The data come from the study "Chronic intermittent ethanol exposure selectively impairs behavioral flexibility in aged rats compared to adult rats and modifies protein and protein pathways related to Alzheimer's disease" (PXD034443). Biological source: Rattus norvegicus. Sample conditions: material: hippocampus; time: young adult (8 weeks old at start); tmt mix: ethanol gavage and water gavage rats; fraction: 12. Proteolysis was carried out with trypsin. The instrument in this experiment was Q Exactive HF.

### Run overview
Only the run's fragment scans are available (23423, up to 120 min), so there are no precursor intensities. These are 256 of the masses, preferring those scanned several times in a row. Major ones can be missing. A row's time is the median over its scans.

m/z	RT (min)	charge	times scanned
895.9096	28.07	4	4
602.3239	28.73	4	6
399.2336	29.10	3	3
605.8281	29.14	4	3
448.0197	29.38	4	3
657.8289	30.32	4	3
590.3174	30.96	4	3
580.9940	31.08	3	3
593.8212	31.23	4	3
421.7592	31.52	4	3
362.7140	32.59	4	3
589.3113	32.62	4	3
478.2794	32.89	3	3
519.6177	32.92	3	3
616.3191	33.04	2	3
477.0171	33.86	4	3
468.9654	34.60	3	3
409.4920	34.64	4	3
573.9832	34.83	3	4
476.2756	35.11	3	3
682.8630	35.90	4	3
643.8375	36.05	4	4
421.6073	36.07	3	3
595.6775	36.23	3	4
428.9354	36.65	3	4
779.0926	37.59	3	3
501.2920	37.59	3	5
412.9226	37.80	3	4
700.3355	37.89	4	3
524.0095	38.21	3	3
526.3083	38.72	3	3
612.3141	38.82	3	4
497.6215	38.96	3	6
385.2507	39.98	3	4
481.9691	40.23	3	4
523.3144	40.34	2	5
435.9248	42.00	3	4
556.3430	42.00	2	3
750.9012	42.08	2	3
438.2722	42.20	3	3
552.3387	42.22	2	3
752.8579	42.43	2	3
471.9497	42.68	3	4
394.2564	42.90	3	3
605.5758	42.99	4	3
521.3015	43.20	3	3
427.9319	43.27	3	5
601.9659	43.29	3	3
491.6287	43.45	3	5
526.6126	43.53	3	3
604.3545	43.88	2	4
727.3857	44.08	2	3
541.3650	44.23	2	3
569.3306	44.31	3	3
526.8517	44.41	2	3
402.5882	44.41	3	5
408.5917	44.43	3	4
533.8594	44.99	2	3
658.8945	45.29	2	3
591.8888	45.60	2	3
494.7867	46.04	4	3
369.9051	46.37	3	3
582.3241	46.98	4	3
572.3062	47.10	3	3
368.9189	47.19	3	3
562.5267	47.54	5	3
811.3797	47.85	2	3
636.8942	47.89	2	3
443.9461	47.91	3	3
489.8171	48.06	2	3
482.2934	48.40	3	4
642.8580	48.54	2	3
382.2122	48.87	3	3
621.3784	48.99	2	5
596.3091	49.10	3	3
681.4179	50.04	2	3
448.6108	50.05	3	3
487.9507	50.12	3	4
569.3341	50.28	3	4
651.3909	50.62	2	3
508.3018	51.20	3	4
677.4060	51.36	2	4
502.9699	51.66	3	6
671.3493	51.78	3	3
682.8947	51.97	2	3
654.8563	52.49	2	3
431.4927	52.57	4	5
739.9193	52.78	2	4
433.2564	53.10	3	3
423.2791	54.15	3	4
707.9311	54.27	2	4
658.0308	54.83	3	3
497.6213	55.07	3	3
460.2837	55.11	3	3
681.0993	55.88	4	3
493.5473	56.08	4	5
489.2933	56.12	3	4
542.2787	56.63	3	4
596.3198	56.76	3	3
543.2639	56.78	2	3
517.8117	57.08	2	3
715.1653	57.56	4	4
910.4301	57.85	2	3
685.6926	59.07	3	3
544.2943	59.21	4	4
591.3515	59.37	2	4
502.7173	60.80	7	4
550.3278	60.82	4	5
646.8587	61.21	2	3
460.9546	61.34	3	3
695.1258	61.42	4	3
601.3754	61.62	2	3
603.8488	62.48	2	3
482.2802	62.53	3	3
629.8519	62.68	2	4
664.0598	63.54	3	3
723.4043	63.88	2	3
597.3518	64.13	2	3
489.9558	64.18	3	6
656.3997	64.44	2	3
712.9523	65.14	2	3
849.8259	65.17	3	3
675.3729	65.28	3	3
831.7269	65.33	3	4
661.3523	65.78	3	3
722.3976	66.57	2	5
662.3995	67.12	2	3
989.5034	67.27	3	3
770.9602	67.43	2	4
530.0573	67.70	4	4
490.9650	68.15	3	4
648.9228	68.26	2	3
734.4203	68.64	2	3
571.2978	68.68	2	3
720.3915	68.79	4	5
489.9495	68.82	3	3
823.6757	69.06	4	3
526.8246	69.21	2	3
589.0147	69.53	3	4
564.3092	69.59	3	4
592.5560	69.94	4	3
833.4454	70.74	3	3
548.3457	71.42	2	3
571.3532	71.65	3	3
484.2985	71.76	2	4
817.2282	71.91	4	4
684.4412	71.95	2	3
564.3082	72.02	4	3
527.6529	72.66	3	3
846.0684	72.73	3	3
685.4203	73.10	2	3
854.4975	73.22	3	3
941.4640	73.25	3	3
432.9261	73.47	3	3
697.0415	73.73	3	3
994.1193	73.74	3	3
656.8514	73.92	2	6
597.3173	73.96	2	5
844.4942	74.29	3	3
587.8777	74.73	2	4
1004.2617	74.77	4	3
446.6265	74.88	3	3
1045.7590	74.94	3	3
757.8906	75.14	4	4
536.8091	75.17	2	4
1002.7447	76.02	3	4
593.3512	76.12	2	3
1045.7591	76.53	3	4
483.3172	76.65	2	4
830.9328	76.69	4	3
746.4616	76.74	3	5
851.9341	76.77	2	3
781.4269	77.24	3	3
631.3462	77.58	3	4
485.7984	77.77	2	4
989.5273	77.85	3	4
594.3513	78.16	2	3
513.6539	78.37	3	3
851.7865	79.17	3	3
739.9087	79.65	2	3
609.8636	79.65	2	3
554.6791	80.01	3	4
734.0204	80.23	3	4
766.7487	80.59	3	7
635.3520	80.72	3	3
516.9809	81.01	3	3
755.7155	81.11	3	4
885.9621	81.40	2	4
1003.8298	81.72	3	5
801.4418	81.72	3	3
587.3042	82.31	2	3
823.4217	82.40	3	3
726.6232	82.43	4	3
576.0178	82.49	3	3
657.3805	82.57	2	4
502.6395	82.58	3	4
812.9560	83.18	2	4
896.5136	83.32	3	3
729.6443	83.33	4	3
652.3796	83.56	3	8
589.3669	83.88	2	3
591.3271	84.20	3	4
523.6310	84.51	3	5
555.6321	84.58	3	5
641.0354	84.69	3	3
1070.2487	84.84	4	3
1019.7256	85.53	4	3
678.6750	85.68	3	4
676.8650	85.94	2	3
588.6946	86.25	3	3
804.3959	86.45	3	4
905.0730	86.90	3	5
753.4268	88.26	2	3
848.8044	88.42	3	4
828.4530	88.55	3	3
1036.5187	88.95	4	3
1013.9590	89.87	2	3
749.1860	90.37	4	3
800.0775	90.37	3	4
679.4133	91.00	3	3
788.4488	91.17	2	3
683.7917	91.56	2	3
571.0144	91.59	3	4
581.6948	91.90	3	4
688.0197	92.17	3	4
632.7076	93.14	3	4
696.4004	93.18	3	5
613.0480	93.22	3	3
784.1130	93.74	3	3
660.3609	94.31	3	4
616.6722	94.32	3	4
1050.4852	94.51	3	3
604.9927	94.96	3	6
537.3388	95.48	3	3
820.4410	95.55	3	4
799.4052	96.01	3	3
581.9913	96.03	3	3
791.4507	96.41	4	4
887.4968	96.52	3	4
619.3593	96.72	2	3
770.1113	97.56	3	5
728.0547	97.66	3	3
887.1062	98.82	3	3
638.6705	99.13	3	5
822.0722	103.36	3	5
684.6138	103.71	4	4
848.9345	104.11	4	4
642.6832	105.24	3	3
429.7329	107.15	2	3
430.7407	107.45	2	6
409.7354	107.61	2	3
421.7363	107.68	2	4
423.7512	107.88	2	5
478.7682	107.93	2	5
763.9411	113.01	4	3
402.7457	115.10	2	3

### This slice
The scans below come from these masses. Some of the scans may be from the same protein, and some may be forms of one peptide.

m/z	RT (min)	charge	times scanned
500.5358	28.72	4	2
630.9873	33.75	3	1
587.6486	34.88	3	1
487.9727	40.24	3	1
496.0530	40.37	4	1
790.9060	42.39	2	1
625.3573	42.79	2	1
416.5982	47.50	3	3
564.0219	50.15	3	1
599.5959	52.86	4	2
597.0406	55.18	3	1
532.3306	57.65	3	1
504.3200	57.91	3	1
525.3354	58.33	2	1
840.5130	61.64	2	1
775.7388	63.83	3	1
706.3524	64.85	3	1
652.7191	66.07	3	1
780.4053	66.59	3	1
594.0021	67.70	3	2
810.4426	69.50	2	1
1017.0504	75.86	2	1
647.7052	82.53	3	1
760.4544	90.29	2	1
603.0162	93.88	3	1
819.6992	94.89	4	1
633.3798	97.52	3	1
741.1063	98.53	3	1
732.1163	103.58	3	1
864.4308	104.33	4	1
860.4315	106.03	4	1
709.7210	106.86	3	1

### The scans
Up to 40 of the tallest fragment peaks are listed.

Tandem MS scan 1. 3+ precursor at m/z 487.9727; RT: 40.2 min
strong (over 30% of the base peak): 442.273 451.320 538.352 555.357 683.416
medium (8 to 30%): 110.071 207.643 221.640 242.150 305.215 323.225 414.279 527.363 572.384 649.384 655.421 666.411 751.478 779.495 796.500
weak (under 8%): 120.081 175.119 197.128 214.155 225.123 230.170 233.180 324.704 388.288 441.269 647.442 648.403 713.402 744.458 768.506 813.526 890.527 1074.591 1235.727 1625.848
Interpreted peaks:
| m/z | ion |
|---|---|
| 110.071 | imm H |
| 214.155 | int(LQ-CO) |
| 221.640 | b1^2+ |
| 242.150 | int(LQ) |
| 305.215 | cleaved tag |
| 324.704 | y4-H2O^2+ |
| 414.279 | a1 |
| 442.273 | b1 |
| 451.320 | y1 |
| 527.363 | a2 |
| 538.352 | y2 |
| 555.357 | b2 |
| 648.403 | y4-H2O |
| 649.384 | y4-NH3 |
| 655.421 | a3 |
| 666.411 | y4 |
| 683.416 | b3 |
| 768.506 | a4 |
| 779.495 | y5 |
| 796.500 | b4 |
| 890.527 | y6-NH3 |
Best match: [TMTpro]-HLQLAGSK[TMTpro] - confident

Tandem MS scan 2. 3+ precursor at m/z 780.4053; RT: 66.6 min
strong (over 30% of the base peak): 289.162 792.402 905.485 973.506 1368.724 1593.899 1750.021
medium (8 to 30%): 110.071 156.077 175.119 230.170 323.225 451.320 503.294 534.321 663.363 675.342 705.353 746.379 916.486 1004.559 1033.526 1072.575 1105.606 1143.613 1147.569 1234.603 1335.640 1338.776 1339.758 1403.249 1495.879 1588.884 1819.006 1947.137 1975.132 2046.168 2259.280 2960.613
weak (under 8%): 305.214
Interpreted peaks:
| m/z | ion |
|---|---|
| 175.119 | y1 |
| 305.214 | cleaved tag |
| 503.294 | y4 |
| 534.321 | b2 |
| 663.363 | b3 |
| 705.353 | y6 |
| 792.402 | b4 |
| 905.485 | b5 |
| 1004.559 | b6 |
| 1033.526 | y9 |
| 1105.606 | b7 |
| 1147.569 | y10 |
| 1234.603 | y11 |
| 1335.640 | y12 |
Best match: [TMTpro]-TQEELVTSNQLSSDLSQR - confident

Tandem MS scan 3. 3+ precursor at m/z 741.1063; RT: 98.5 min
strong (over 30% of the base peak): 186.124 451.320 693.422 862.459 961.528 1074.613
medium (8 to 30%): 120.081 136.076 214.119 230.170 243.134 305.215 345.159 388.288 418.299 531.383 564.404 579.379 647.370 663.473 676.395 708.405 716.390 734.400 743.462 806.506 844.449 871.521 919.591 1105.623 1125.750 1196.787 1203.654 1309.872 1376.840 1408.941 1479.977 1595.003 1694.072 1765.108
Interpreted peaks:
| m/z | ion |
|---|---|
| 243.134 | int(LE) |
| 305.215 | cleaved tag |
| 451.320 | y1 |
| 579.379 | y2 |
| 647.370 | b4 |
| 676.395 | y3-NH3 |
| 693.422 | y3 |
| 716.390 | b5-H2O |
| 734.400 | b5 |
| 806.506 | y4 |
| 844.449 | b6-H2O |
| 862.459 | b6 |
| 919.591 | y5 |
| 961.528 | b7 |
| 1074.613 | b8 |
| 1203.654 | b9 |
Best match: [TMTpro]-VADGSQVLEVLLNQK[TMTpro] - confident

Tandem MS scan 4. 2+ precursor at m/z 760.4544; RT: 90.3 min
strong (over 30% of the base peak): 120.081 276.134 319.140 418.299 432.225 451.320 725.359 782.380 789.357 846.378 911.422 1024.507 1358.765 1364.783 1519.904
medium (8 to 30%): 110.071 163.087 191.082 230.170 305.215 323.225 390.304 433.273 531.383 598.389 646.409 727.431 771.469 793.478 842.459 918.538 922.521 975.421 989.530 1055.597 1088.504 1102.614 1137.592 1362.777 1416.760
Interpreted peaks:
| m/z | ion |
|---|---|
| 120.081 | imm F |
| 305.215 | cleaved tag |
| 390.304 | a1 |
| 418.299 | b1 |
| 451.320 | y1 |
| 531.383 | b2 |
| 598.389 | y2 |
| 727.431 | y3 |
| 793.478 | b4 |
| 842.459 | y4 |
| 922.521 | b5 |
| 989.530 | y5 |
| 1102.614 | y6 |
| 1519.904 | prec |
Best match: [TMTpro]-LLFDEFK[TMTpro] - confident

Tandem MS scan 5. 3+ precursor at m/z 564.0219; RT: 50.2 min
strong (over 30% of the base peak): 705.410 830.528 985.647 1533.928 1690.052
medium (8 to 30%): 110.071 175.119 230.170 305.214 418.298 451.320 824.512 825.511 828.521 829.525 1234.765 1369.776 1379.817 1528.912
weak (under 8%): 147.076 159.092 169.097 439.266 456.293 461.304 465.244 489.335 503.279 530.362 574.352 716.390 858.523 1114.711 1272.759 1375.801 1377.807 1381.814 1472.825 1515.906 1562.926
Interpreted peaks:
| m/z | ion |
|---|---|
| 175.119 | y1 |
| 305.214 | cleaved tag |
| 418.298 | b1 |
| 439.266 | y4-NH3 |
| 456.293 | y4 |
| 489.335 | b2 |
| 705.410 | b4 |
| 985.647 | y6 |
| 1234.765 | b6 |
| 1272.759 | y9 |
| 1690.052 | prec |
Best match: [TMTpro]-LATDPK[TMTpro]PAIR - confident

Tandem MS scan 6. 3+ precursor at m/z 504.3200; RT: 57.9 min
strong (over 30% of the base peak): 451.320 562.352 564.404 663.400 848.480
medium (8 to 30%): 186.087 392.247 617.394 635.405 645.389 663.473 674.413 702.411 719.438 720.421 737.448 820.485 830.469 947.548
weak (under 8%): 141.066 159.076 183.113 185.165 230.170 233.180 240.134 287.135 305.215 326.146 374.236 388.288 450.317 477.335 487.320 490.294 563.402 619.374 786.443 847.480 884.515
Interpreted peaks:
| m/z | ion |
|---|---|
| 141.066 | int(GT-H2O) |
| 159.076 | int(GT) |
| 186.087 | int(GQ) |
| 287.135 | int(TGQ) |
| 305.215 | cleaved tag |
| 392.247 | b1 |
| 451.320 | y1 |
| 477.335 | a2 |
| 487.320 | b2-H2O |
| 562.352 | b3 |
| 564.404 | y2 |
| 635.405 | a4 |
| 645.389 | b4-H2O |
| 663.400 | b4 |
| 663.473 | y3 |
| 702.411 | b5-H2O |
| 720.421 | b5 |
| 820.485 | a6 |
| 830.469 | b6-H2O |
| 848.480 | b6 |
| 947.548 | b7 |
Best match: [TMTpro]-SLGTGQVIK[TMTpro] - confident

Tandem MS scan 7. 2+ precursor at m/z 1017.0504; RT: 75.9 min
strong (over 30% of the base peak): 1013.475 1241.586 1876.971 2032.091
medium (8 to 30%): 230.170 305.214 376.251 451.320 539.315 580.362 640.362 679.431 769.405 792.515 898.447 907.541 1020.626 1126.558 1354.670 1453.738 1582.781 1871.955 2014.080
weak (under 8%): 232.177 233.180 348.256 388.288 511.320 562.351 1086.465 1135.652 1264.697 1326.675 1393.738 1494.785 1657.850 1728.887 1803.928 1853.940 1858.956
Interpreted peaks:
| m/z | ion |
|---|---|
| 305.214 | cleaved tag |
| 348.256 | a1 |
| 376.251 | b1 |
| 451.320 | y1 |
| 511.320 | a2 |
| 539.315 | b2 |
| 562.351 | y2-H2O |
| 580.362 | y2 |
| 640.362 | b3 |
| 679.431 | y3 |
| 769.405 | b4 |
| 792.515 | y4 |
| 898.447 | b5 |
| 907.541 | y5 |
| 1013.475 | b6 |
| 1020.626 | y6 |
| 1126.558 | b7 |
| 1135.652 | y7 |
| 1241.586 | b8 |
| 1264.697 | y8 |
| 1326.675 | a9 |
| 1354.670 | b9 |
| 1393.738 | y9 |
| 1453.738 | b10 |
| 1494.785 | y10 |
| 1582.781 | b11 |
| 1657.850 | y11 |
Best match: [TMTpro]-AYTEEDLDLVEK[TMTpro] - confident

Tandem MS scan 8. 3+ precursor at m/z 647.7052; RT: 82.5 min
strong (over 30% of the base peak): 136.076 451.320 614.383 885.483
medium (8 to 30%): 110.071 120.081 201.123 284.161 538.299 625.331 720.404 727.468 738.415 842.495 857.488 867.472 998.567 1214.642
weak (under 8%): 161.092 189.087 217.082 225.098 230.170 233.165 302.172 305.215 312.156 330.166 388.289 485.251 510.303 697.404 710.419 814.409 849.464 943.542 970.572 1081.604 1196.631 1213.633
Interpreted peaks:
| m/z | ion |
|---|---|
| 110.071 | imm H |
| 120.081 | imm F |
| 136.076 | imm Y |
| 161.092 | a2 |
| 189.087 | b2 |
| 201.123 | int(SL) |
| 217.082 | int(TD) |
| 225.098 | int(HS) |
| 284.161 | b3-H2O |
| 302.172 | b3 |
| 305.215 | cleaved tag |
| 312.156 | int(LTD-H2O) |
| 330.166 | int(LTD) |
| 451.320 | y1 |
| 485.251 | int(HSLF) |
| 510.303 | a5 |
| 538.299 | b5 |
| 614.383 | y2 |
| 625.331 | b6 |
| 710.419 | a7 |
| 720.404 | b7-H2O |
| 727.468 | y3 |
| 738.415 | b7 |
| 842.495 | y4 |
| 857.488 | a8 |
| 867.472 | b8-H2O |
| 885.483 | b8 |
| 943.542 | y5 |
| 970.572 | a9 |
| 998.567 | b9 |
| 1081.604 | b10-H2O |
| 1196.631 | b11-H2O |
| 1214.642 | b11 |
Best match: STLVHSLFLTDLYK[TMTpro] - confident

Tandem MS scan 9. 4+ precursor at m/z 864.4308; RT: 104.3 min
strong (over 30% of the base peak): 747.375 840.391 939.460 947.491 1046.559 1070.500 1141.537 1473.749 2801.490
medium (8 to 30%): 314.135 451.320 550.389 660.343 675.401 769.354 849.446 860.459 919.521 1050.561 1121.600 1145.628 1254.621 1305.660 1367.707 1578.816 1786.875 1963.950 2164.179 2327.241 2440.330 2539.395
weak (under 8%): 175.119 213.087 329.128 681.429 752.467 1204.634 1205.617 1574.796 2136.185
Interpreted peaks:
| m/z | ion |
|---|---|
| 175.119 | y1 |
| 213.087 | int(PD) |
| 314.135 | int(TPD) |
| 329.128 | int(PAC[Carbamidomethyl]) |
| 660.343 | y6 |
| 747.375 | y7 |
| 769.354 | b4 |
| 840.391 | b5 |
| 860.459 | y8 |
| 939.460 | b6 |
| 947.491 | y9 |
| 1046.559 | y10 |
| 1070.500 | b7 |
| 1141.537 | b8 |
| 1145.628 | y11 |
| 1254.621 | b9 |
| 1305.660 | y12 |
| 1367.707 | b10 |
| 1473.749 | y14 |
| 1574.796 | y15 |
| 1786.875 | y17 |
| 1963.950 | b16-H2O |
Best match: [TMTpro]-MGM[Oxidation]EAVMALLEATPDTPAC[Carbamidomethyl]VVSLSGNQSVR - likely; alternatively [TMTpro]-M[Oxidation]GMEAVMALLEATPDTPAC[Carbamidomethyl]VVSLSGNQSVR - unlikely

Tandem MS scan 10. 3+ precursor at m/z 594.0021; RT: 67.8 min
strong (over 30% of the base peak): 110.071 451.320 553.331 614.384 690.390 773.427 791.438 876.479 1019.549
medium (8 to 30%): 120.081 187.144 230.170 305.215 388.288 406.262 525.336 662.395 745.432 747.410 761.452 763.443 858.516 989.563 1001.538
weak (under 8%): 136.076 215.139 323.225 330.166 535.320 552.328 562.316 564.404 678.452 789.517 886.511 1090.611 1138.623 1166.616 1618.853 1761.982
Interpreted peaks:
| m/z | ion |
|---|---|
| 110.071 | imm H |
| 120.081 | imm F |
| 136.076 | imm Y |
| 187.144 | int(TL-CO) |
| 215.139 | int(TL) |
| 305.215 | cleaved tag |
| 330.166 | int(TLD) |
| 406.262 | b1 |
| 451.320 | y1 |
| 525.336 | a2 |
| 535.320 | b2-H2O |
| 553.331 | b2 |
| 614.384 | y2 |
| 662.395 | a3 |
| 690.390 | b3 |
| 761.452 | y3 |
| 763.443 | a4 |
| 773.427 | b4-H2O |
| 791.438 | b4 |
| 876.479 | y4 |
| 886.511 | b5-H2O |
| 989.563 | y5 |
| 1001.538 | b6-H2O |
| 1019.549 | b6 |
| 1090.611 | y6 |
| 1138.623 | a7 |
| 1166.616 | b7 |
Best match: [TMTpro]-TFHTLDFYK[TMTpro] - confident

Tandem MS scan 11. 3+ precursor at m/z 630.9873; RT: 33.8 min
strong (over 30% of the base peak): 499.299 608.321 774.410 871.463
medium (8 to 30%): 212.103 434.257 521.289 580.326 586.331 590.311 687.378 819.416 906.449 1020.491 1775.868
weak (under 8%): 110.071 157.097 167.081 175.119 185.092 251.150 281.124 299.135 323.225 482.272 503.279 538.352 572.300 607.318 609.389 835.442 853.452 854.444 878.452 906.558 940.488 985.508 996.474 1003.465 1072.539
Interpreted peaks:
| m/z | ion |
|---|---|
| 157.097 | int(SP-CO) |
| 167.081 | int(SP-H2O) |
| 175.119 | y1 |
| 185.092 | int(SP) |
| 212.103 | int(PN) |
| 281.124 | int(SPN-H2O) |
| 299.135 | int(SPN) |
| 434.257 | b1 |
| 482.272 | y5-NH3 |
| 499.299 | y5 |
| 503.279 | b2-H2O |
| 521.289 | b2 |
| 580.326 | a3 |
| 586.331 | y6 |
| 590.311 | b3-H2O |
| 608.321 | b3 |
| 687.378 | y7 |
| 774.410 | y8 |
| 819.416 | b5 |
| 853.452 | y9-H2O |
| 854.444 | y9-NH3 |
| 871.463 | y9 |
| 878.452 | a6 |
| 906.449 | b6 |
| 985.508 | y10 |
| 1003.465 | b7-NH3 |
| 1020.491 | b7 |
| 1072.539 | y11 |
Best match: [TMTpro]-ESSPNSNPSTSPGGIR - confident

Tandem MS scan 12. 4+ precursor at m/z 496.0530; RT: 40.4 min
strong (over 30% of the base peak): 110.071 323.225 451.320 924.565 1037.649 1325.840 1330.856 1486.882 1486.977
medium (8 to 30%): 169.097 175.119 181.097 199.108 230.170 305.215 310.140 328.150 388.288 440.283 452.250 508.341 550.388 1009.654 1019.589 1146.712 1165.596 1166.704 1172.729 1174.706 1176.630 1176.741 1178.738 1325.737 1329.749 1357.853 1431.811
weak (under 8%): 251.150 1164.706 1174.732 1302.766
Interpreted peaks: no assignments
Best match: not identified

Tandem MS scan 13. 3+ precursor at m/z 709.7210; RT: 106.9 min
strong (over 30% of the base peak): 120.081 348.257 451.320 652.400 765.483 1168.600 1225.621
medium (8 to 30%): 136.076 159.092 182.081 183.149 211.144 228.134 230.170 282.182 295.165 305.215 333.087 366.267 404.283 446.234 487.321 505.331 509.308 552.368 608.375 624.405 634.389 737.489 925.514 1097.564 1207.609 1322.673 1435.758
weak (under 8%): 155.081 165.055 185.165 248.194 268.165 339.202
Interpreted peaks:
| m/z | ion |
|---|---|
| 120.081 | imm F |
| 136.076 | imm Y |
| 155.081 | int(GP) |
| 182.081 | y1 |
| 183.149 | int(PL-CO) |
| 211.144 | int(PL) |
| 228.134 | int(AVG) |
| 268.165 | int(GPL) |
| 282.182 | int(PLA) |
| 295.165 | y2 |
| 305.215 | cleaved tag |
| 333.087 | int(C[Carbamidomethyl]GD) |
| 339.202 | int(AGPL) |
| 404.283 | b1 |
| 487.321 | b2-H2O |
| 505.331 | b2 |
| 509.308 | int(PLAVGA) |
| 624.405 | a3 |
| 634.389 | b3-H2O |
| 652.400 | b3 |
| 737.489 | a4 |
| 765.483 | b4 |
| 925.514 | b5 |
| 1097.564 | b7 |
| 1168.600 | b8 |
| 1207.609 | b9-H2O |
| 1225.621 | b9 |
| 1322.673 | b10 |
| 1435.758 | b11 |
Best match: [TMTpro]-VTFLC[Carbamidomethyl]GDAGPLAVGAVIY - confident

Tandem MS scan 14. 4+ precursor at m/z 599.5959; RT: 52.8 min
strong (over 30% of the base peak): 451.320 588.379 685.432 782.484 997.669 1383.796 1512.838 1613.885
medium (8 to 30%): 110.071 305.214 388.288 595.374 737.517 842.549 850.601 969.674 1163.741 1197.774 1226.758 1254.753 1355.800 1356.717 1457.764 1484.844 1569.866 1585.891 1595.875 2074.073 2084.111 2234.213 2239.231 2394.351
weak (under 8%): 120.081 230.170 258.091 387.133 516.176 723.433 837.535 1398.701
Interpreted peaks:
| m/z | ion |
|---|---|
| 110.071 | imm H |
| 120.081 | imm F |
| 258.091 | int(PC[Carbamidomethyl]) |
| 305.214 | cleaved tag |
| 387.133 | int(PC[Carbamidomethyl]E) |
| 451.320 | y1 |
| 516.176 | int(PC[Carbamidomethyl]EE) |
| 588.379 | y2 |
| 685.432 | y3 |
| 737.517 | b1 |
| 782.484 | y4 |
| 850.601 | b2 |
| 969.674 | a3 |
| 997.669 | b3 |
| 1226.758 | a5 |
| 1254.753 | b5 |
| 1355.800 | a6 |
| 1383.796 | b6 |
| 1398.701 | y9 |
| 1484.844 | a7 |
| 1512.838 | b7 |
| 1585.891 | a8 |
| 1595.875 | b8-H2O |
| 1613.885 | b8 |
Best match: [TMTpro]-K[TMTpro]LFPC[Carbamidomethyl]EETPPHK[TMTpro] - confident

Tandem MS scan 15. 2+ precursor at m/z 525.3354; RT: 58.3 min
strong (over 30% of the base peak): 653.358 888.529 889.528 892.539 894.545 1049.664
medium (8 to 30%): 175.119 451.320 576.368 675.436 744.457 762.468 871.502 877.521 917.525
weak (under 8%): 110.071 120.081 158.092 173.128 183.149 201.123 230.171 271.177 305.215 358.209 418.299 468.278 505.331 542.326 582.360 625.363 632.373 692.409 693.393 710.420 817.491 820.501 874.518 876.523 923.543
Interpreted peaks:
| m/z | ion |
|---|---|
| 158.092 | y1-NH3 |
| 175.119 | y1 |
| 271.177 | y2-NH3 |
| 305.215 | cleaved tag |
| 358.209 | y3-NH3 |
| 418.299 | b1 |
| 505.331 | b2 |
| 576.368 | b3 |
| 632.373 | y6 |
| 675.436 | b4 |
| 744.457 | b5-H2O |
| 762.468 | b5 |
| 1049.664 | prec |
Best match: [TMTpro]-LSAVSLR - confident

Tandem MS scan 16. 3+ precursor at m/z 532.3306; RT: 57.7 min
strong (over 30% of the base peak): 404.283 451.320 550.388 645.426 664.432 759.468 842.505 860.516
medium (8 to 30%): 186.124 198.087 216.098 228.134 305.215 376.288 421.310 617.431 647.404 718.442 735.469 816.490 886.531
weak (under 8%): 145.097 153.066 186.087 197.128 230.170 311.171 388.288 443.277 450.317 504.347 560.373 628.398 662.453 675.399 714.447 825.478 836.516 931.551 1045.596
Interpreted peaks:
| m/z | ion |
|---|---|
| 186.087 | int(AN) |
| 198.087 | int(NT-H2O) |
| 216.098 | int(NT) |
| 228.134 | int(LN) |
| 305.215 | cleaved tag |
| 376.288 | a1 |
| 404.283 | b1 |
| 451.320 | y1 |
| 504.347 | a2 |
| 550.388 | y2 |
| 617.431 | a3 |
| 628.398 | b3-NH3 |
| 645.426 | b3 |
| 647.404 | y3-NH3 |
| 664.432 | y3 |
| 718.442 | y4-NH3 |
| 735.469 | y4 |
| 759.468 | b4 |
| 836.516 | y5 |
| 842.505 | b5-H2O |
| 860.516 | b5 |
| 931.551 | b6 |
| 1045.596 | b7 |
Best match: [TMTpro]-VQLNTANVK[TMTpro] - confident

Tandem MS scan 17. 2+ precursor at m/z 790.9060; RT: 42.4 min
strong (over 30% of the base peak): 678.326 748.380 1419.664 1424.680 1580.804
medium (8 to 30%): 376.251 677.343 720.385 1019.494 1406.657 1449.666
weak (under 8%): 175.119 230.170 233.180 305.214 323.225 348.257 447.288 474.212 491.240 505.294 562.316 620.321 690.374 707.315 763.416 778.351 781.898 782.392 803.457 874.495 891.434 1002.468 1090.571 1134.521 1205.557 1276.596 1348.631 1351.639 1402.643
Interpreted peaks:
| m/z | ion |
|---|---|
| 175.119 | y1 |
| 305.214 | cleaved tag |
| 348.257 | a1 |
| 376.251 | b1 |
| 447.288 | b2 |
| 474.212 | y4-NH3 |
| 491.240 | y4 |
| 562.316 | b3 |
| 690.374 | b4 |
| 707.315 | y6 |
| 778.351 | y7 |
| 781.898 | prec-H2O^2+ |
| 782.392 | prec-NH3^2+ |
| 803.457 | b5 |
| 874.495 | b6 |
| 891.434 | y8 |
| 1002.468 | y9-NH3 |
| 1019.494 | y9 |
| 1090.571 | b8 |
| 1134.521 | y10 |
| 1205.557 | y11 |
| 1580.804 | prec |
Best match: [TMTpro]-AADQIASEQGMR - confident

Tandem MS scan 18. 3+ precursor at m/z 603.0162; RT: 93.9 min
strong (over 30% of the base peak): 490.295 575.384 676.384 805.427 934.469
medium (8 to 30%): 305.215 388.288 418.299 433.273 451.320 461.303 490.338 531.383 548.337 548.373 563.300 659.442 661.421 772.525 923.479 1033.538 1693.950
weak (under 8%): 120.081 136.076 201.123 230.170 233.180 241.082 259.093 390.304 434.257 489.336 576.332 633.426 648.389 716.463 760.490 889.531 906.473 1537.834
Interpreted peaks:
| m/z | ion |
|---|---|
| 305.215 | cleaved tag |
| 434.257 | b1 |
| 563.300 | b2 |
| 648.389 | a3 |
| 661.421 | y3 |
| 676.384 | b3 |
| 805.427 | b4 |
| 906.473 | a5 |
| 934.469 | b5 |
| 1033.538 | b6 |
Best match: [TMTpro]-EELEEVIK[TMTpro]D[Dehydrated]I - probable

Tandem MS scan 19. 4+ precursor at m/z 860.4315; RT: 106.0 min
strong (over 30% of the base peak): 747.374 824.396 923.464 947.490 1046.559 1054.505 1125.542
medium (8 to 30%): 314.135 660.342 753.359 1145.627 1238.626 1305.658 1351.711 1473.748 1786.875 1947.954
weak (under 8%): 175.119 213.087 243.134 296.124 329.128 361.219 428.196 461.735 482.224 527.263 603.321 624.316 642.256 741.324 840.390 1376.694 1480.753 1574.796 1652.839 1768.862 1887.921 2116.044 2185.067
Interpreted peaks:
| m/z | ion |
|---|---|
| 175.119 | y1 |
| 213.087 | int(PD) |
| 243.134 | int(LE) |
| 296.124 | int(TPD-H2O) |
| 314.135 | int(TPD) |
| 329.128 | int(PAC[Carbamidomethyl]) |
| 361.219 | y3 |
| 428.196 | int(PAC[Carbamidomethyl]V) |
| 482.224 | int(PDTPA) |
| 527.263 | int(PAC[Carbamidomethyl]VV) |
| 603.321 | y5 |
| 624.316 | b3 |
| 642.256 | int(PDTPAC[Carbamidomethyl]) |
| 660.342 | y6 |
| 747.374 | y7 |
| 753.359 | b4 |
| 824.396 | b5 |
| 923.464 | b6 |
| 947.490 | y9 |
| 1046.559 | y10 |
| 1054.505 | b7 |
| 1125.542 | b8 |
| 1145.627 | y11 |
| 1238.626 | b9 |
| 1305.658 | y12 |
| 1351.711 | b10 |
| 1376.694 | y13 |
| 1473.748 | y14 |
| 1480.753 | b11 |
| 1574.796 | y15 |
| 1652.839 | b13 |
| 1768.862 | y17-H2O |
| 1786.875 | y17 |
| 1887.921 | y18 |
| 1947.954 | b16-H2O |
| 2116.044 | b18-H2O |
Best match: [TMTpro]-MGMEAVMALLEATPDTPAC[Carbamidomethyl]VVSLSGNQSVR - confident

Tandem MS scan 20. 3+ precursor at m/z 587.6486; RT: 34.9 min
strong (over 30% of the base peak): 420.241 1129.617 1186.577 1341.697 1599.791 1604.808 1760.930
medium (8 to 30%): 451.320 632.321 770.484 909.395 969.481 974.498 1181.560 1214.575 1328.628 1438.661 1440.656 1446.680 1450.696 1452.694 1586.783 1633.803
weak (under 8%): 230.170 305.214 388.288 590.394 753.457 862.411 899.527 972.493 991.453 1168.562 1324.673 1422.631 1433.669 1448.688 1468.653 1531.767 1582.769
Interpreted peaks:
| m/z | ion |
|---|---|
| 305.214 | cleaved tag |
| 420.241 | b1 |
| 451.320 | y1 |
| 590.394 | y2-NH3 |
| 632.321 | b3 |
| 753.457 | y3-NH3 |
| 770.484 | y3 |
| 862.411 | b5 |
| 899.527 | y4 |
| 991.453 | b6 |
| 1129.617 | y6 |
| 1324.673 | y8-NH3 |
| 1341.697 | y8 |
| 1760.930 | prec |
Best match: [TMTpro]-DPDTEEYRK[TMTpro] - confident

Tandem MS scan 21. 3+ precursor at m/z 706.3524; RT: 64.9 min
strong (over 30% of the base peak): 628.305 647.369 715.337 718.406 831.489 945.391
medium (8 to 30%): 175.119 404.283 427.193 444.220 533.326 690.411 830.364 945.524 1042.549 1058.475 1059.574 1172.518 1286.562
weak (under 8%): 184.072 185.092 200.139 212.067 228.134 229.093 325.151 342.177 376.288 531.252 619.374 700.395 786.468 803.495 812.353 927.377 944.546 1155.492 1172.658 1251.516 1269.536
Interpreted peaks:
| m/z | ion |
|---|---|
| 175.119 | y1 |
| 185.092 | int(SP) |
| 200.139 | int(LN-CO) |
| 228.134 | int(LN) |
| 229.093 | int(NN) |
| 342.177 | int(LNN) |
| 376.288 | a1 |
| 404.283 | b1 |
| 427.193 | y4-NH3 |
| 444.220 | y4 |
| 531.252 | y5 |
| 533.326 | b2 |
| 619.374 | a3 |
| 628.305 | y6 |
| 647.369 | b3 |
| 690.411 | a4 |
| 700.395 | b4-H2O |
| 715.337 | y7 |
| 718.406 | b4 |
| 803.495 | a5 |
| 812.353 | y8-H2O |
| 830.364 | y8 |
| 831.489 | b5 |
| 927.377 | y9-H2O |
| 945.391 | y9 |
| 945.524 | b6 |
| 1042.549 | b7-NH3 |
| 1058.475 | y10 |
| 1059.574 | b7 |
| 1155.492 | y11-NH3 |
| 1172.518 | y11 |
| 1172.658 | b8 |
| 1269.536 | y12-NH3 |
| 1286.562 | y12 |
Best match: [TMTpro]-VENALNNLDDSPSPGDR - confident

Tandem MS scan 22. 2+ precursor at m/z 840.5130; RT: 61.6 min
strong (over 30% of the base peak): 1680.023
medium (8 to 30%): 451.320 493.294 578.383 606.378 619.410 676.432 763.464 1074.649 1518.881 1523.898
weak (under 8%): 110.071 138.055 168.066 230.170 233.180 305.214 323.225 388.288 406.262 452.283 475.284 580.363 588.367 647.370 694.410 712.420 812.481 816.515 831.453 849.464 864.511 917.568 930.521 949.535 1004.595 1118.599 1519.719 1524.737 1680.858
Interpreted peaks:
| m/z | ion |
|---|---|
| 305.214 | cleaved tag |
| 406.262 | b1 |
| 451.320 | y1 |
| 475.284 | b2-H2O |
| 493.294 | b2 |
| 578.383 | a3 |
| 588.367 | b3-H2O |
| 606.378 | b3 |
| 676.432 | y3 |
| 763.464 | y4 |
| 816.515 | b5 |
| 864.511 | y5 |
| 917.568 | b6 |
| 1004.595 | b7 |
| 1074.649 | y7 |
| 1680.023 | prec |
Best match: [TMTpro]-TSIPLTSPQK[TMTpro] - confident

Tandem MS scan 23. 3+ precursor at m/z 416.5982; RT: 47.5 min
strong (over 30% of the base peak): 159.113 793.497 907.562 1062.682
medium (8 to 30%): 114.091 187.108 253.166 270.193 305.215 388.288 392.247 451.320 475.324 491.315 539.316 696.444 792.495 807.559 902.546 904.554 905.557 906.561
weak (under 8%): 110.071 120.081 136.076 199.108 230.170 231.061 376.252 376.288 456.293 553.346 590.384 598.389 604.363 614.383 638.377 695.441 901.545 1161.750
Interpreted peaks:
| m/z | ion |
|---|---|
| 305.215 | cleaved tag |
| 376.288 | a1 |
| 456.293 | y4 |
| 553.346 | y5 |
| 598.389 | b3 |
| 695.441 | b4 |
| 792.495 | b5 |
Best match: [TMTpro]-VPPPPPIAR - probable

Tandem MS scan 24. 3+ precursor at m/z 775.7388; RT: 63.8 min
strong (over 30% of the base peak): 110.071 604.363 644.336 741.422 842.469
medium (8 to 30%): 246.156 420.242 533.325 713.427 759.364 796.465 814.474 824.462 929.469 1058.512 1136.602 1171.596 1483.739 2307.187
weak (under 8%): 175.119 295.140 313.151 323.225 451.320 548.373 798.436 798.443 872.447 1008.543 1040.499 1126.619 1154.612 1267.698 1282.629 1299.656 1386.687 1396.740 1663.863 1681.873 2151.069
Interpreted peaks:
| m/z | ion |
|---|---|
| 110.071 | imm H |
| 175.119 | y1 |
| 246.156 | y2 |
| 295.140 | int(PSQ-H2O) |
| 313.151 | int(PSQ) |
| 420.242 | b1 |
| 533.325 | b2 |
| 604.363 | b3 |
| 644.336 | y6 |
| 713.427 | a4 |
| 741.422 | b4 |
| 759.364 | y7 |
| 814.474 | a5 |
| 824.462 | b5-H2O |
| 842.469 | b5 |
| 872.447 | y8 |
| 929.469 | y9 |
| 1008.543 | b7-H2O |
| 1040.499 | y10-H2O |
| 1058.512 | y10 |
| 1126.619 | a8 |
| 1136.602 | b8-H2O |
| 1154.612 | b8 |
| 1171.596 | y11 |
| 1267.698 | b9 |
| 1282.629 | y12-NH3 |
| 1299.656 | y12 |
| 1386.687 | y13 |
| 1396.740 | b10 |
| 1483.739 | y14 |
| 1663.863 | b13-H2O |
| 1681.873 | b13 |
Best match: [TMTpro]-DLAHTPSQLEGLDPATEAR - confident

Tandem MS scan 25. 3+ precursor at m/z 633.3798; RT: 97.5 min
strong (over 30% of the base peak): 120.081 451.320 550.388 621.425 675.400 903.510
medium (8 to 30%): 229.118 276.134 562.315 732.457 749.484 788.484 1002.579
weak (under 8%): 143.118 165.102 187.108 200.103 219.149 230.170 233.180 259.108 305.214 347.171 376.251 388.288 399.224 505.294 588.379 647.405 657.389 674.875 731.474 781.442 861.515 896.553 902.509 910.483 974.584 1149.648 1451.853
Interpreted peaks:
| m/z | ion |
|---|---|
| 120.081 | imm F |
| 200.103 | int(QA) |
| 229.118 | int(LD) |
| 276.134 | int(FQ) |
| 305.214 | cleaved tag |
| 347.171 | int(FQA) |
| 376.251 | b1 |
| 399.224 | int(GLLD) |
| 451.320 | y1 |
| 505.294 | b2 |
| 550.388 | y2 |
| 562.315 | b3 |
| 621.425 | y3 |
| 647.405 | a4 |
| 657.389 | b4-H2O |
| 675.400 | b4 |
| 731.474 | y4-H2O |
| 732.457 | y4-NH3 |
| 749.484 | y4 |
| 788.484 | b5 |
| 896.553 | y5 |
| 903.510 | b6 |
| 974.584 | a7 |
| 1002.579 | b7 |
| 1149.648 | b8 |
Best match: [TMTpro]-AEGLLDVFQAVK[TMTpro] - confident

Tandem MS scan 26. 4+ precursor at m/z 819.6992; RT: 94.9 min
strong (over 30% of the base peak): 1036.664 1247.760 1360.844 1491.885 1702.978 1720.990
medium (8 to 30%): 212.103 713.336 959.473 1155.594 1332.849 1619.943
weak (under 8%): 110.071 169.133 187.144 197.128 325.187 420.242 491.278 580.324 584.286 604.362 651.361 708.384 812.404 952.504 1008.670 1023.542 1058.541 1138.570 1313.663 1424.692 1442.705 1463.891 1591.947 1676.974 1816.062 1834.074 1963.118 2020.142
Interpreted peaks:
| m/z | ion |
|---|---|
| 110.071 | imm H |
| 169.133 | int(PV-CO) |
| 197.128 | int(PV) |
| 212.103 | int(PN) |
| 325.187 | int(PNL) |
| 420.242 | b1 |
| 491.278 | b2 |
| 580.324 | int(PVFVH) |
| 584.286 | int(PNLMQ) |
| 604.362 | b3 |
| 651.361 | int(PVFVHA) |
| 713.336 | y7 |
| 812.404 | y8 |
| 959.473 | y9 |
| 1008.670 | a4 |
| 1036.664 | b4 |
| 1058.541 | y10 |
| 1138.570 | y11-NH3 |
| 1155.594 | y11 |
| 1247.760 | b6 |
| 1313.663 | y13 |
| 1332.849 | a7 |
| 1360.844 | b7 |
| 1424.692 | y14-H2O |
| 1442.705 | y14 |
| 1463.891 | a8 |
| 1491.885 | b8 |
| 1591.947 | a9 |
| 1619.943 | b9 |
| 1702.978 | b10-H2O |
| 1720.990 | b10 |
| 1816.062 | b11-H2O |
| 1834.074 | b11 |
| 1963.118 | b12 |
| 2020.142 | b13 |
Best match: [TMTpro]-DAIK[TMTpro]PNLMQTLEGTPVFVHAGPFAN - confident

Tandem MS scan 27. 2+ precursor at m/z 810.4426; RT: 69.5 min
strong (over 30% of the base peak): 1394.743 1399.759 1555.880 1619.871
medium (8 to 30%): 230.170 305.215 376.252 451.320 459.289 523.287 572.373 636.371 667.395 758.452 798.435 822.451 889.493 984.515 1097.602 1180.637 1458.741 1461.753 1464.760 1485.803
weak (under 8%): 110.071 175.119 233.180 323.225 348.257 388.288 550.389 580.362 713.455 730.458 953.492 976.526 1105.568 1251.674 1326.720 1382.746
Interpreted peaks:
| m/z | ion |
|---|---|
| 305.215 | cleaved tag |
| 348.257 | a1 |
| 376.252 | b1 |
| 451.320 | y1 |
| 459.289 | b2-CH4SO |
| 523.287 | b2 |
| 572.373 | b3-CH4SO |
| 580.362 | y2 |
| 636.371 | b3 |
| 667.395 | y3 |
| 758.452 | b4-CH4SO |
| 798.435 | y4 |
| 822.451 | b4 |
| 889.493 | b5-CH4SO |
| 953.492 | b5 |
| 976.526 | b6-CH4SO |
| 984.515 | y5 |
| 1097.602 | y6 |
| 1105.568 | b7-CH4SO |
| 1180.637 | y7-CH4SO |
| 1619.871 | prec |
Best match: [TMTpro]-AM[Oxidation]LWMSEK[TMTpro] - confident

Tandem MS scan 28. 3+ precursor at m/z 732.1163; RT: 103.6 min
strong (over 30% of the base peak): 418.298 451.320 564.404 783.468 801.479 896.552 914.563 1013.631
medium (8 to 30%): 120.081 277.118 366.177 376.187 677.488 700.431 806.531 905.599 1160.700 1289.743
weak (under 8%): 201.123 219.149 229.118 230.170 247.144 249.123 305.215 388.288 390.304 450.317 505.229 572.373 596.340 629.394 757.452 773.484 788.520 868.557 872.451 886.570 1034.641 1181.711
Interpreted peaks:
| m/z | ion |
|---|---|
| 120.081 | imm F |
| 201.123 | int(EV-CO) |
| 219.149 | int(VF-CO) |
| 229.118 | int(EV) |
| 247.144 | int(VF) |
| 249.123 | int(FE-CO) |
| 277.118 | int(FE) |
| 305.215 | cleaved tag |
| 376.187 | int(VFE) |
| 390.304 | a1 |
| 418.298 | b1 |
| 451.320 | y1 |
| 505.229 | int(FEVE) |
| 564.404 | y2 |
| 572.373 | b3 |
| 629.394 | b4 |
| 677.488 | y3 |
| 700.431 | b5 |
| 773.484 | a6 |
| 788.520 | y4-H2O |
| 801.479 | b6 |
| 806.531 | y4 |
| 886.570 | a7 |
| 896.552 | b7-H2O |
| 905.599 | y5 |
| 914.563 | b7 |
| 1013.631 | b8 |
| 1034.641 | y6 |
| 1160.700 | b9 |
| 1181.711 | y7 |
| 1289.743 | b10 |
Best match: [TMTpro]-IPGGATLVFEVELLK[TMTpro] - confident

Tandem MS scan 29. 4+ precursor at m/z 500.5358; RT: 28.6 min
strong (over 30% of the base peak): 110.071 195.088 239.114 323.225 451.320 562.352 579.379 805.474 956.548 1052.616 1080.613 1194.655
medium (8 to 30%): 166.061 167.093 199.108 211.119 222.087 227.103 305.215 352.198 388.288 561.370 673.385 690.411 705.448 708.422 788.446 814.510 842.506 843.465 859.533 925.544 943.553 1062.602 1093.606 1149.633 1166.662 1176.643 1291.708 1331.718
Interpreted peaks:
| m/z | ion |
|---|---|
| 110.071 | imm H |
| 199.108 | int(PE-CO) |
| 227.103 | int(PE) |
| 305.215 | cleaved tag |
| 451.320 | y1 |
| 561.370 | y2-H2O |
| 562.352 | y2-NH3 |
| 579.379 | y2 |
| 690.411 | y3-H2O |
| 708.422 | y3 |
| 788.446 | y4-NH3 |
| 805.474 | y4 |
| 925.544 | b6-H2O |
| 943.553 | b6 |
| 1052.616 | a7 |
| 1062.602 | b7-H2O |
| 1080.613 | b7 |
| 1166.662 | a8 |
| 1176.643 | b8-H2O |
| 1194.655 | b8 |
| 1291.708 | b9 |
Best match: [TMTpro]-THLSLSHNPEQK[TMTpro] - confident

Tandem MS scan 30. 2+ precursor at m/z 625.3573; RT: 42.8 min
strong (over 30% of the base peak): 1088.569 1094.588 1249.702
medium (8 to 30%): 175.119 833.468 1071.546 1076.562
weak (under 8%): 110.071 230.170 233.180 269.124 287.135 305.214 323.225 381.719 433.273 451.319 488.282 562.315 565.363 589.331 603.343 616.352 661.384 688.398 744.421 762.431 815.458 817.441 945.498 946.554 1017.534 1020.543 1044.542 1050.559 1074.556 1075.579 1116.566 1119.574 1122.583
Interpreted peaks:
| m/z | ion |
|---|---|
| 175.119 | y1 |
| 287.135 | y2-NH3 |
| 305.214 | cleaved tag |
| 433.273 | b1 |
| 488.282 | y4 |
| 562.315 | b2 |
| 589.331 | y5 |
| 616.352 | prec-H2O^2+ |
| 661.384 | b3 |
| 688.398 | y6 |
| 744.421 | b4-H2O |
| 762.431 | b4 |
| 815.458 | b5-H2O |
| 817.441 | y7 |
| 833.468 | b5 |
| 946.554 | b6 |
| 1249.702 | prec |
Best match: [TMTpro]-QEVTALER - confident

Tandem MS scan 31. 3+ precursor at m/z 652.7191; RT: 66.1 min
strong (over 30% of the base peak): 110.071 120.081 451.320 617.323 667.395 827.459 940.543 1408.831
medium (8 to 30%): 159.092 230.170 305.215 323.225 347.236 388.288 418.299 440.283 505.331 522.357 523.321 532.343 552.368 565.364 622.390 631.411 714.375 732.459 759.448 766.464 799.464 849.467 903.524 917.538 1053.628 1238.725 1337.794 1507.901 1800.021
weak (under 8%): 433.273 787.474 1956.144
Interpreted peaks:
| m/z | ion |
|---|---|
| 110.071 | imm H |
| 305.215 | cleaved tag |
| 433.273 | b1 |
| 451.320 | y1 |
| 552.368 | y2 |
| 617.323 | b3 |
| 667.395 | y3 |
| 714.375 | b4 |
| 766.464 | y4 |
| 799.464 | a5 |
| 827.459 | b5 |
| 903.524 | y5 |
| 940.543 | b6 |
| 1053.628 | b7 |
| 1956.144 | prec |
Best match: [TMTpro]-QSN[Ammonia-loss]PLLIHVDTK[TMTpro] - likely

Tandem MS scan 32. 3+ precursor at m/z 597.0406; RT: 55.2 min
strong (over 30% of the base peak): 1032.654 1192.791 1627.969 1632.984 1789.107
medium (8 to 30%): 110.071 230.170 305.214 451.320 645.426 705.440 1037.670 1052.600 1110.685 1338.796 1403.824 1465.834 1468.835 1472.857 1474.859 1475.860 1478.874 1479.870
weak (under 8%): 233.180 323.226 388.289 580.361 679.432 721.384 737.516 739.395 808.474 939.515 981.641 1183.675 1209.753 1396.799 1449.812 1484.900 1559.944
Interpreted peaks:
| m/z | ion |
|---|---|
| 305.214 | cleaved tag |
| 451.320 | y1 |
| 580.361 | y2 |
| 679.432 | y3 |
| 737.516 | b1 |
| 808.474 | y4 |
| 939.515 | y5 |
| 981.641 | b3 |
| 1052.600 | y6 |
| 1110.685 | b4 |
| 1209.753 | b5 |
| 1338.796 | b6 |
| 1789.107 | prec |
Best match: [TMTpro]-K[TMTpro]LMEVEK[TMTpro] - confident

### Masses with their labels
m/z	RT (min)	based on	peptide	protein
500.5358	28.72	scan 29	[TMTpro]-THLSLSHNPEQK[TMTpro]	Mthfd1
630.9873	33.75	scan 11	[TMTpro]-ESSPNSNPSTSPGGIR	Prkag2
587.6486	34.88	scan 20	[TMTpro]-DPDTEEYRK[TMTpro]	Tpr
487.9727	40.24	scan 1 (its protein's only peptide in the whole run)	[TMTpro]-HLQLAGSK[TMTpro]	Core Histone H2A/H2B/H3 domain-containing protein (A0ABK0LRD2) (rests on one peptide)
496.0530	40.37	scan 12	not assigned	-
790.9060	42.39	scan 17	[TMTpro]-AADQIASEQGMR	Golga1
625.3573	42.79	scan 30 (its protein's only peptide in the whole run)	[TMTpro]-QEVTALER	Fam114a2 (rests on one peptide)
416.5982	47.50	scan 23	[TMTpro]-VPPPPPIAR	Hnrnpc
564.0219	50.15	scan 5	[TMTpro]-LATDPK[TMTpro]PAIR	Ears2
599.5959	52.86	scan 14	[TMTpro]-K[TMTpro]LFPC[Carbamidomethyl]EETPPHK[TMTpro]	Bag5
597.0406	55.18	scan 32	[TMTpro]-K[TMTpro]LMEVEK[TMTpro]	Tpr
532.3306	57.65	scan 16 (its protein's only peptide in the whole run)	[TMTpro]-VQLNTANVK[TMTpro]	Mrps31 (rests on one peptide)
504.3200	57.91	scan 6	[TMTpro]-SLGTGQVIK[TMTpro]	Fkbp2
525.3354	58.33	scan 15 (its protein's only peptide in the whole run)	[TMTpro]-LSAVSLR	Snx17 (rests on one peptide)
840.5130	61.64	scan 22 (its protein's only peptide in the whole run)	[TMTpro]-TSIPLTSPQK[TMTpro]	Gm2a (rests on one peptide)
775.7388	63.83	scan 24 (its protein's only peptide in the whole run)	[TMTpro]-DLAHTPSQLEGLDPATEAR	Ccnk (rests on one peptide)
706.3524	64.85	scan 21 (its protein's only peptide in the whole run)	[TMTpro]-VENALNNLDDSPSPGDR	Shroom2 (rests on one peptide)
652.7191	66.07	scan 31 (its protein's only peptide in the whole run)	[TMTpro]-QSN[Ammonia-loss]PLLIHVDTK[TMTpro] (uncertain)	Prep, if the peptide is right (rests on one peptide)
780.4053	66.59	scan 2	[TMTpro]-TQEELVTSNQLSSDLSQR	Golga1
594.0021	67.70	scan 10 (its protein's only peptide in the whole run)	[TMTpro]-TFHTLDFYK[TMTpro]	Mrpl38 (rests on one peptide)
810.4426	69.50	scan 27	[TMTpro]-AM[Oxidation]LWMSEK[TMTpro]	Pfkl
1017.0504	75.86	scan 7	[TMTpro]-AYTEEDLDLVEK[TMTpro]	Mthfd1
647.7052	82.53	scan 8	STLVHSLFLTDLYK[TMTpro]	Septin5
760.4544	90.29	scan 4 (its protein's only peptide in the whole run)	[TMTpro]-LLFDEFK[TMTpro]	Pir (rests on one peptide)
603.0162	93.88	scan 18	[TMTpro]-EELEEVIK[TMTpro]D[Dehydrated]I	Psma5
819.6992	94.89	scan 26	[TMTpro]-DAIK[TMTpro]PNLMQTLEGTPVFVHAGPFAN	Mthfd1
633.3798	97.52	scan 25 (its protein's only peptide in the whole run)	[TMTpro]-AEGLLDVFQAVK[TMTpro]	Ptpre (rests on one peptide)
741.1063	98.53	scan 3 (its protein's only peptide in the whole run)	[TMTpro]-VADGSQVLEVLLNQK[TMTpro]	Susd2 (rests on one peptide)
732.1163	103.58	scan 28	[TMTpro]-IPGGATLVFEVELLK[TMTpro]	Fkbp2
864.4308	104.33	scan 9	[TMTpro]-MGM[Oxidation]EAVMALLEATPDTPAC[Carbamidomethyl]VVSLSGNQSVR (site uncertain)	Pfkl
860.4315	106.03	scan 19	[TMTpro]-MGMEAVMALLEATPDTPAC[Carbamidomethyl]VVSLSGNQSVR	Pfkl
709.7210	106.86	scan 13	[TMTpro]-VTFLC[Carbamidomethyl]GDAGPLAVGAVIY	Lancl2

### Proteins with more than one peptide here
- Scans 2 and 17: 2 peptides of Golgin subfamily A member 1 (Golga1, A6JEW1). These scans cover residues 212-229 and 427-438 of its 758 residues.
- Scans 6 and 28: 2 peptides of peptidylprolyl isomerase (Fkbp2, D3ZZR9). These scans cover residues 139-147 and 181-195 of its 202 residues.
- Scans 7, 26 and 29: 3 peptides of C-1-tetrahydrofolate synthase, cytoplasmic (Mthfd1, P27653). These scans cover residues 617-641, 722-733 and 867-878 of its 935 residues.
- Scans 9, 19 and 27: 2 peptides of ATP-dependent 6-phosphofructokinase, liver type (Pfkl, P30835). These scans cover residues 316-345 and 682-689 of its 780 residues.
- Scans 20 and 32: 2 peptides of Nucleoprotein TPR (Tpr, F1MA98). These scans cover residues 1007-1013 and 1348-1356 of its 2360 residues.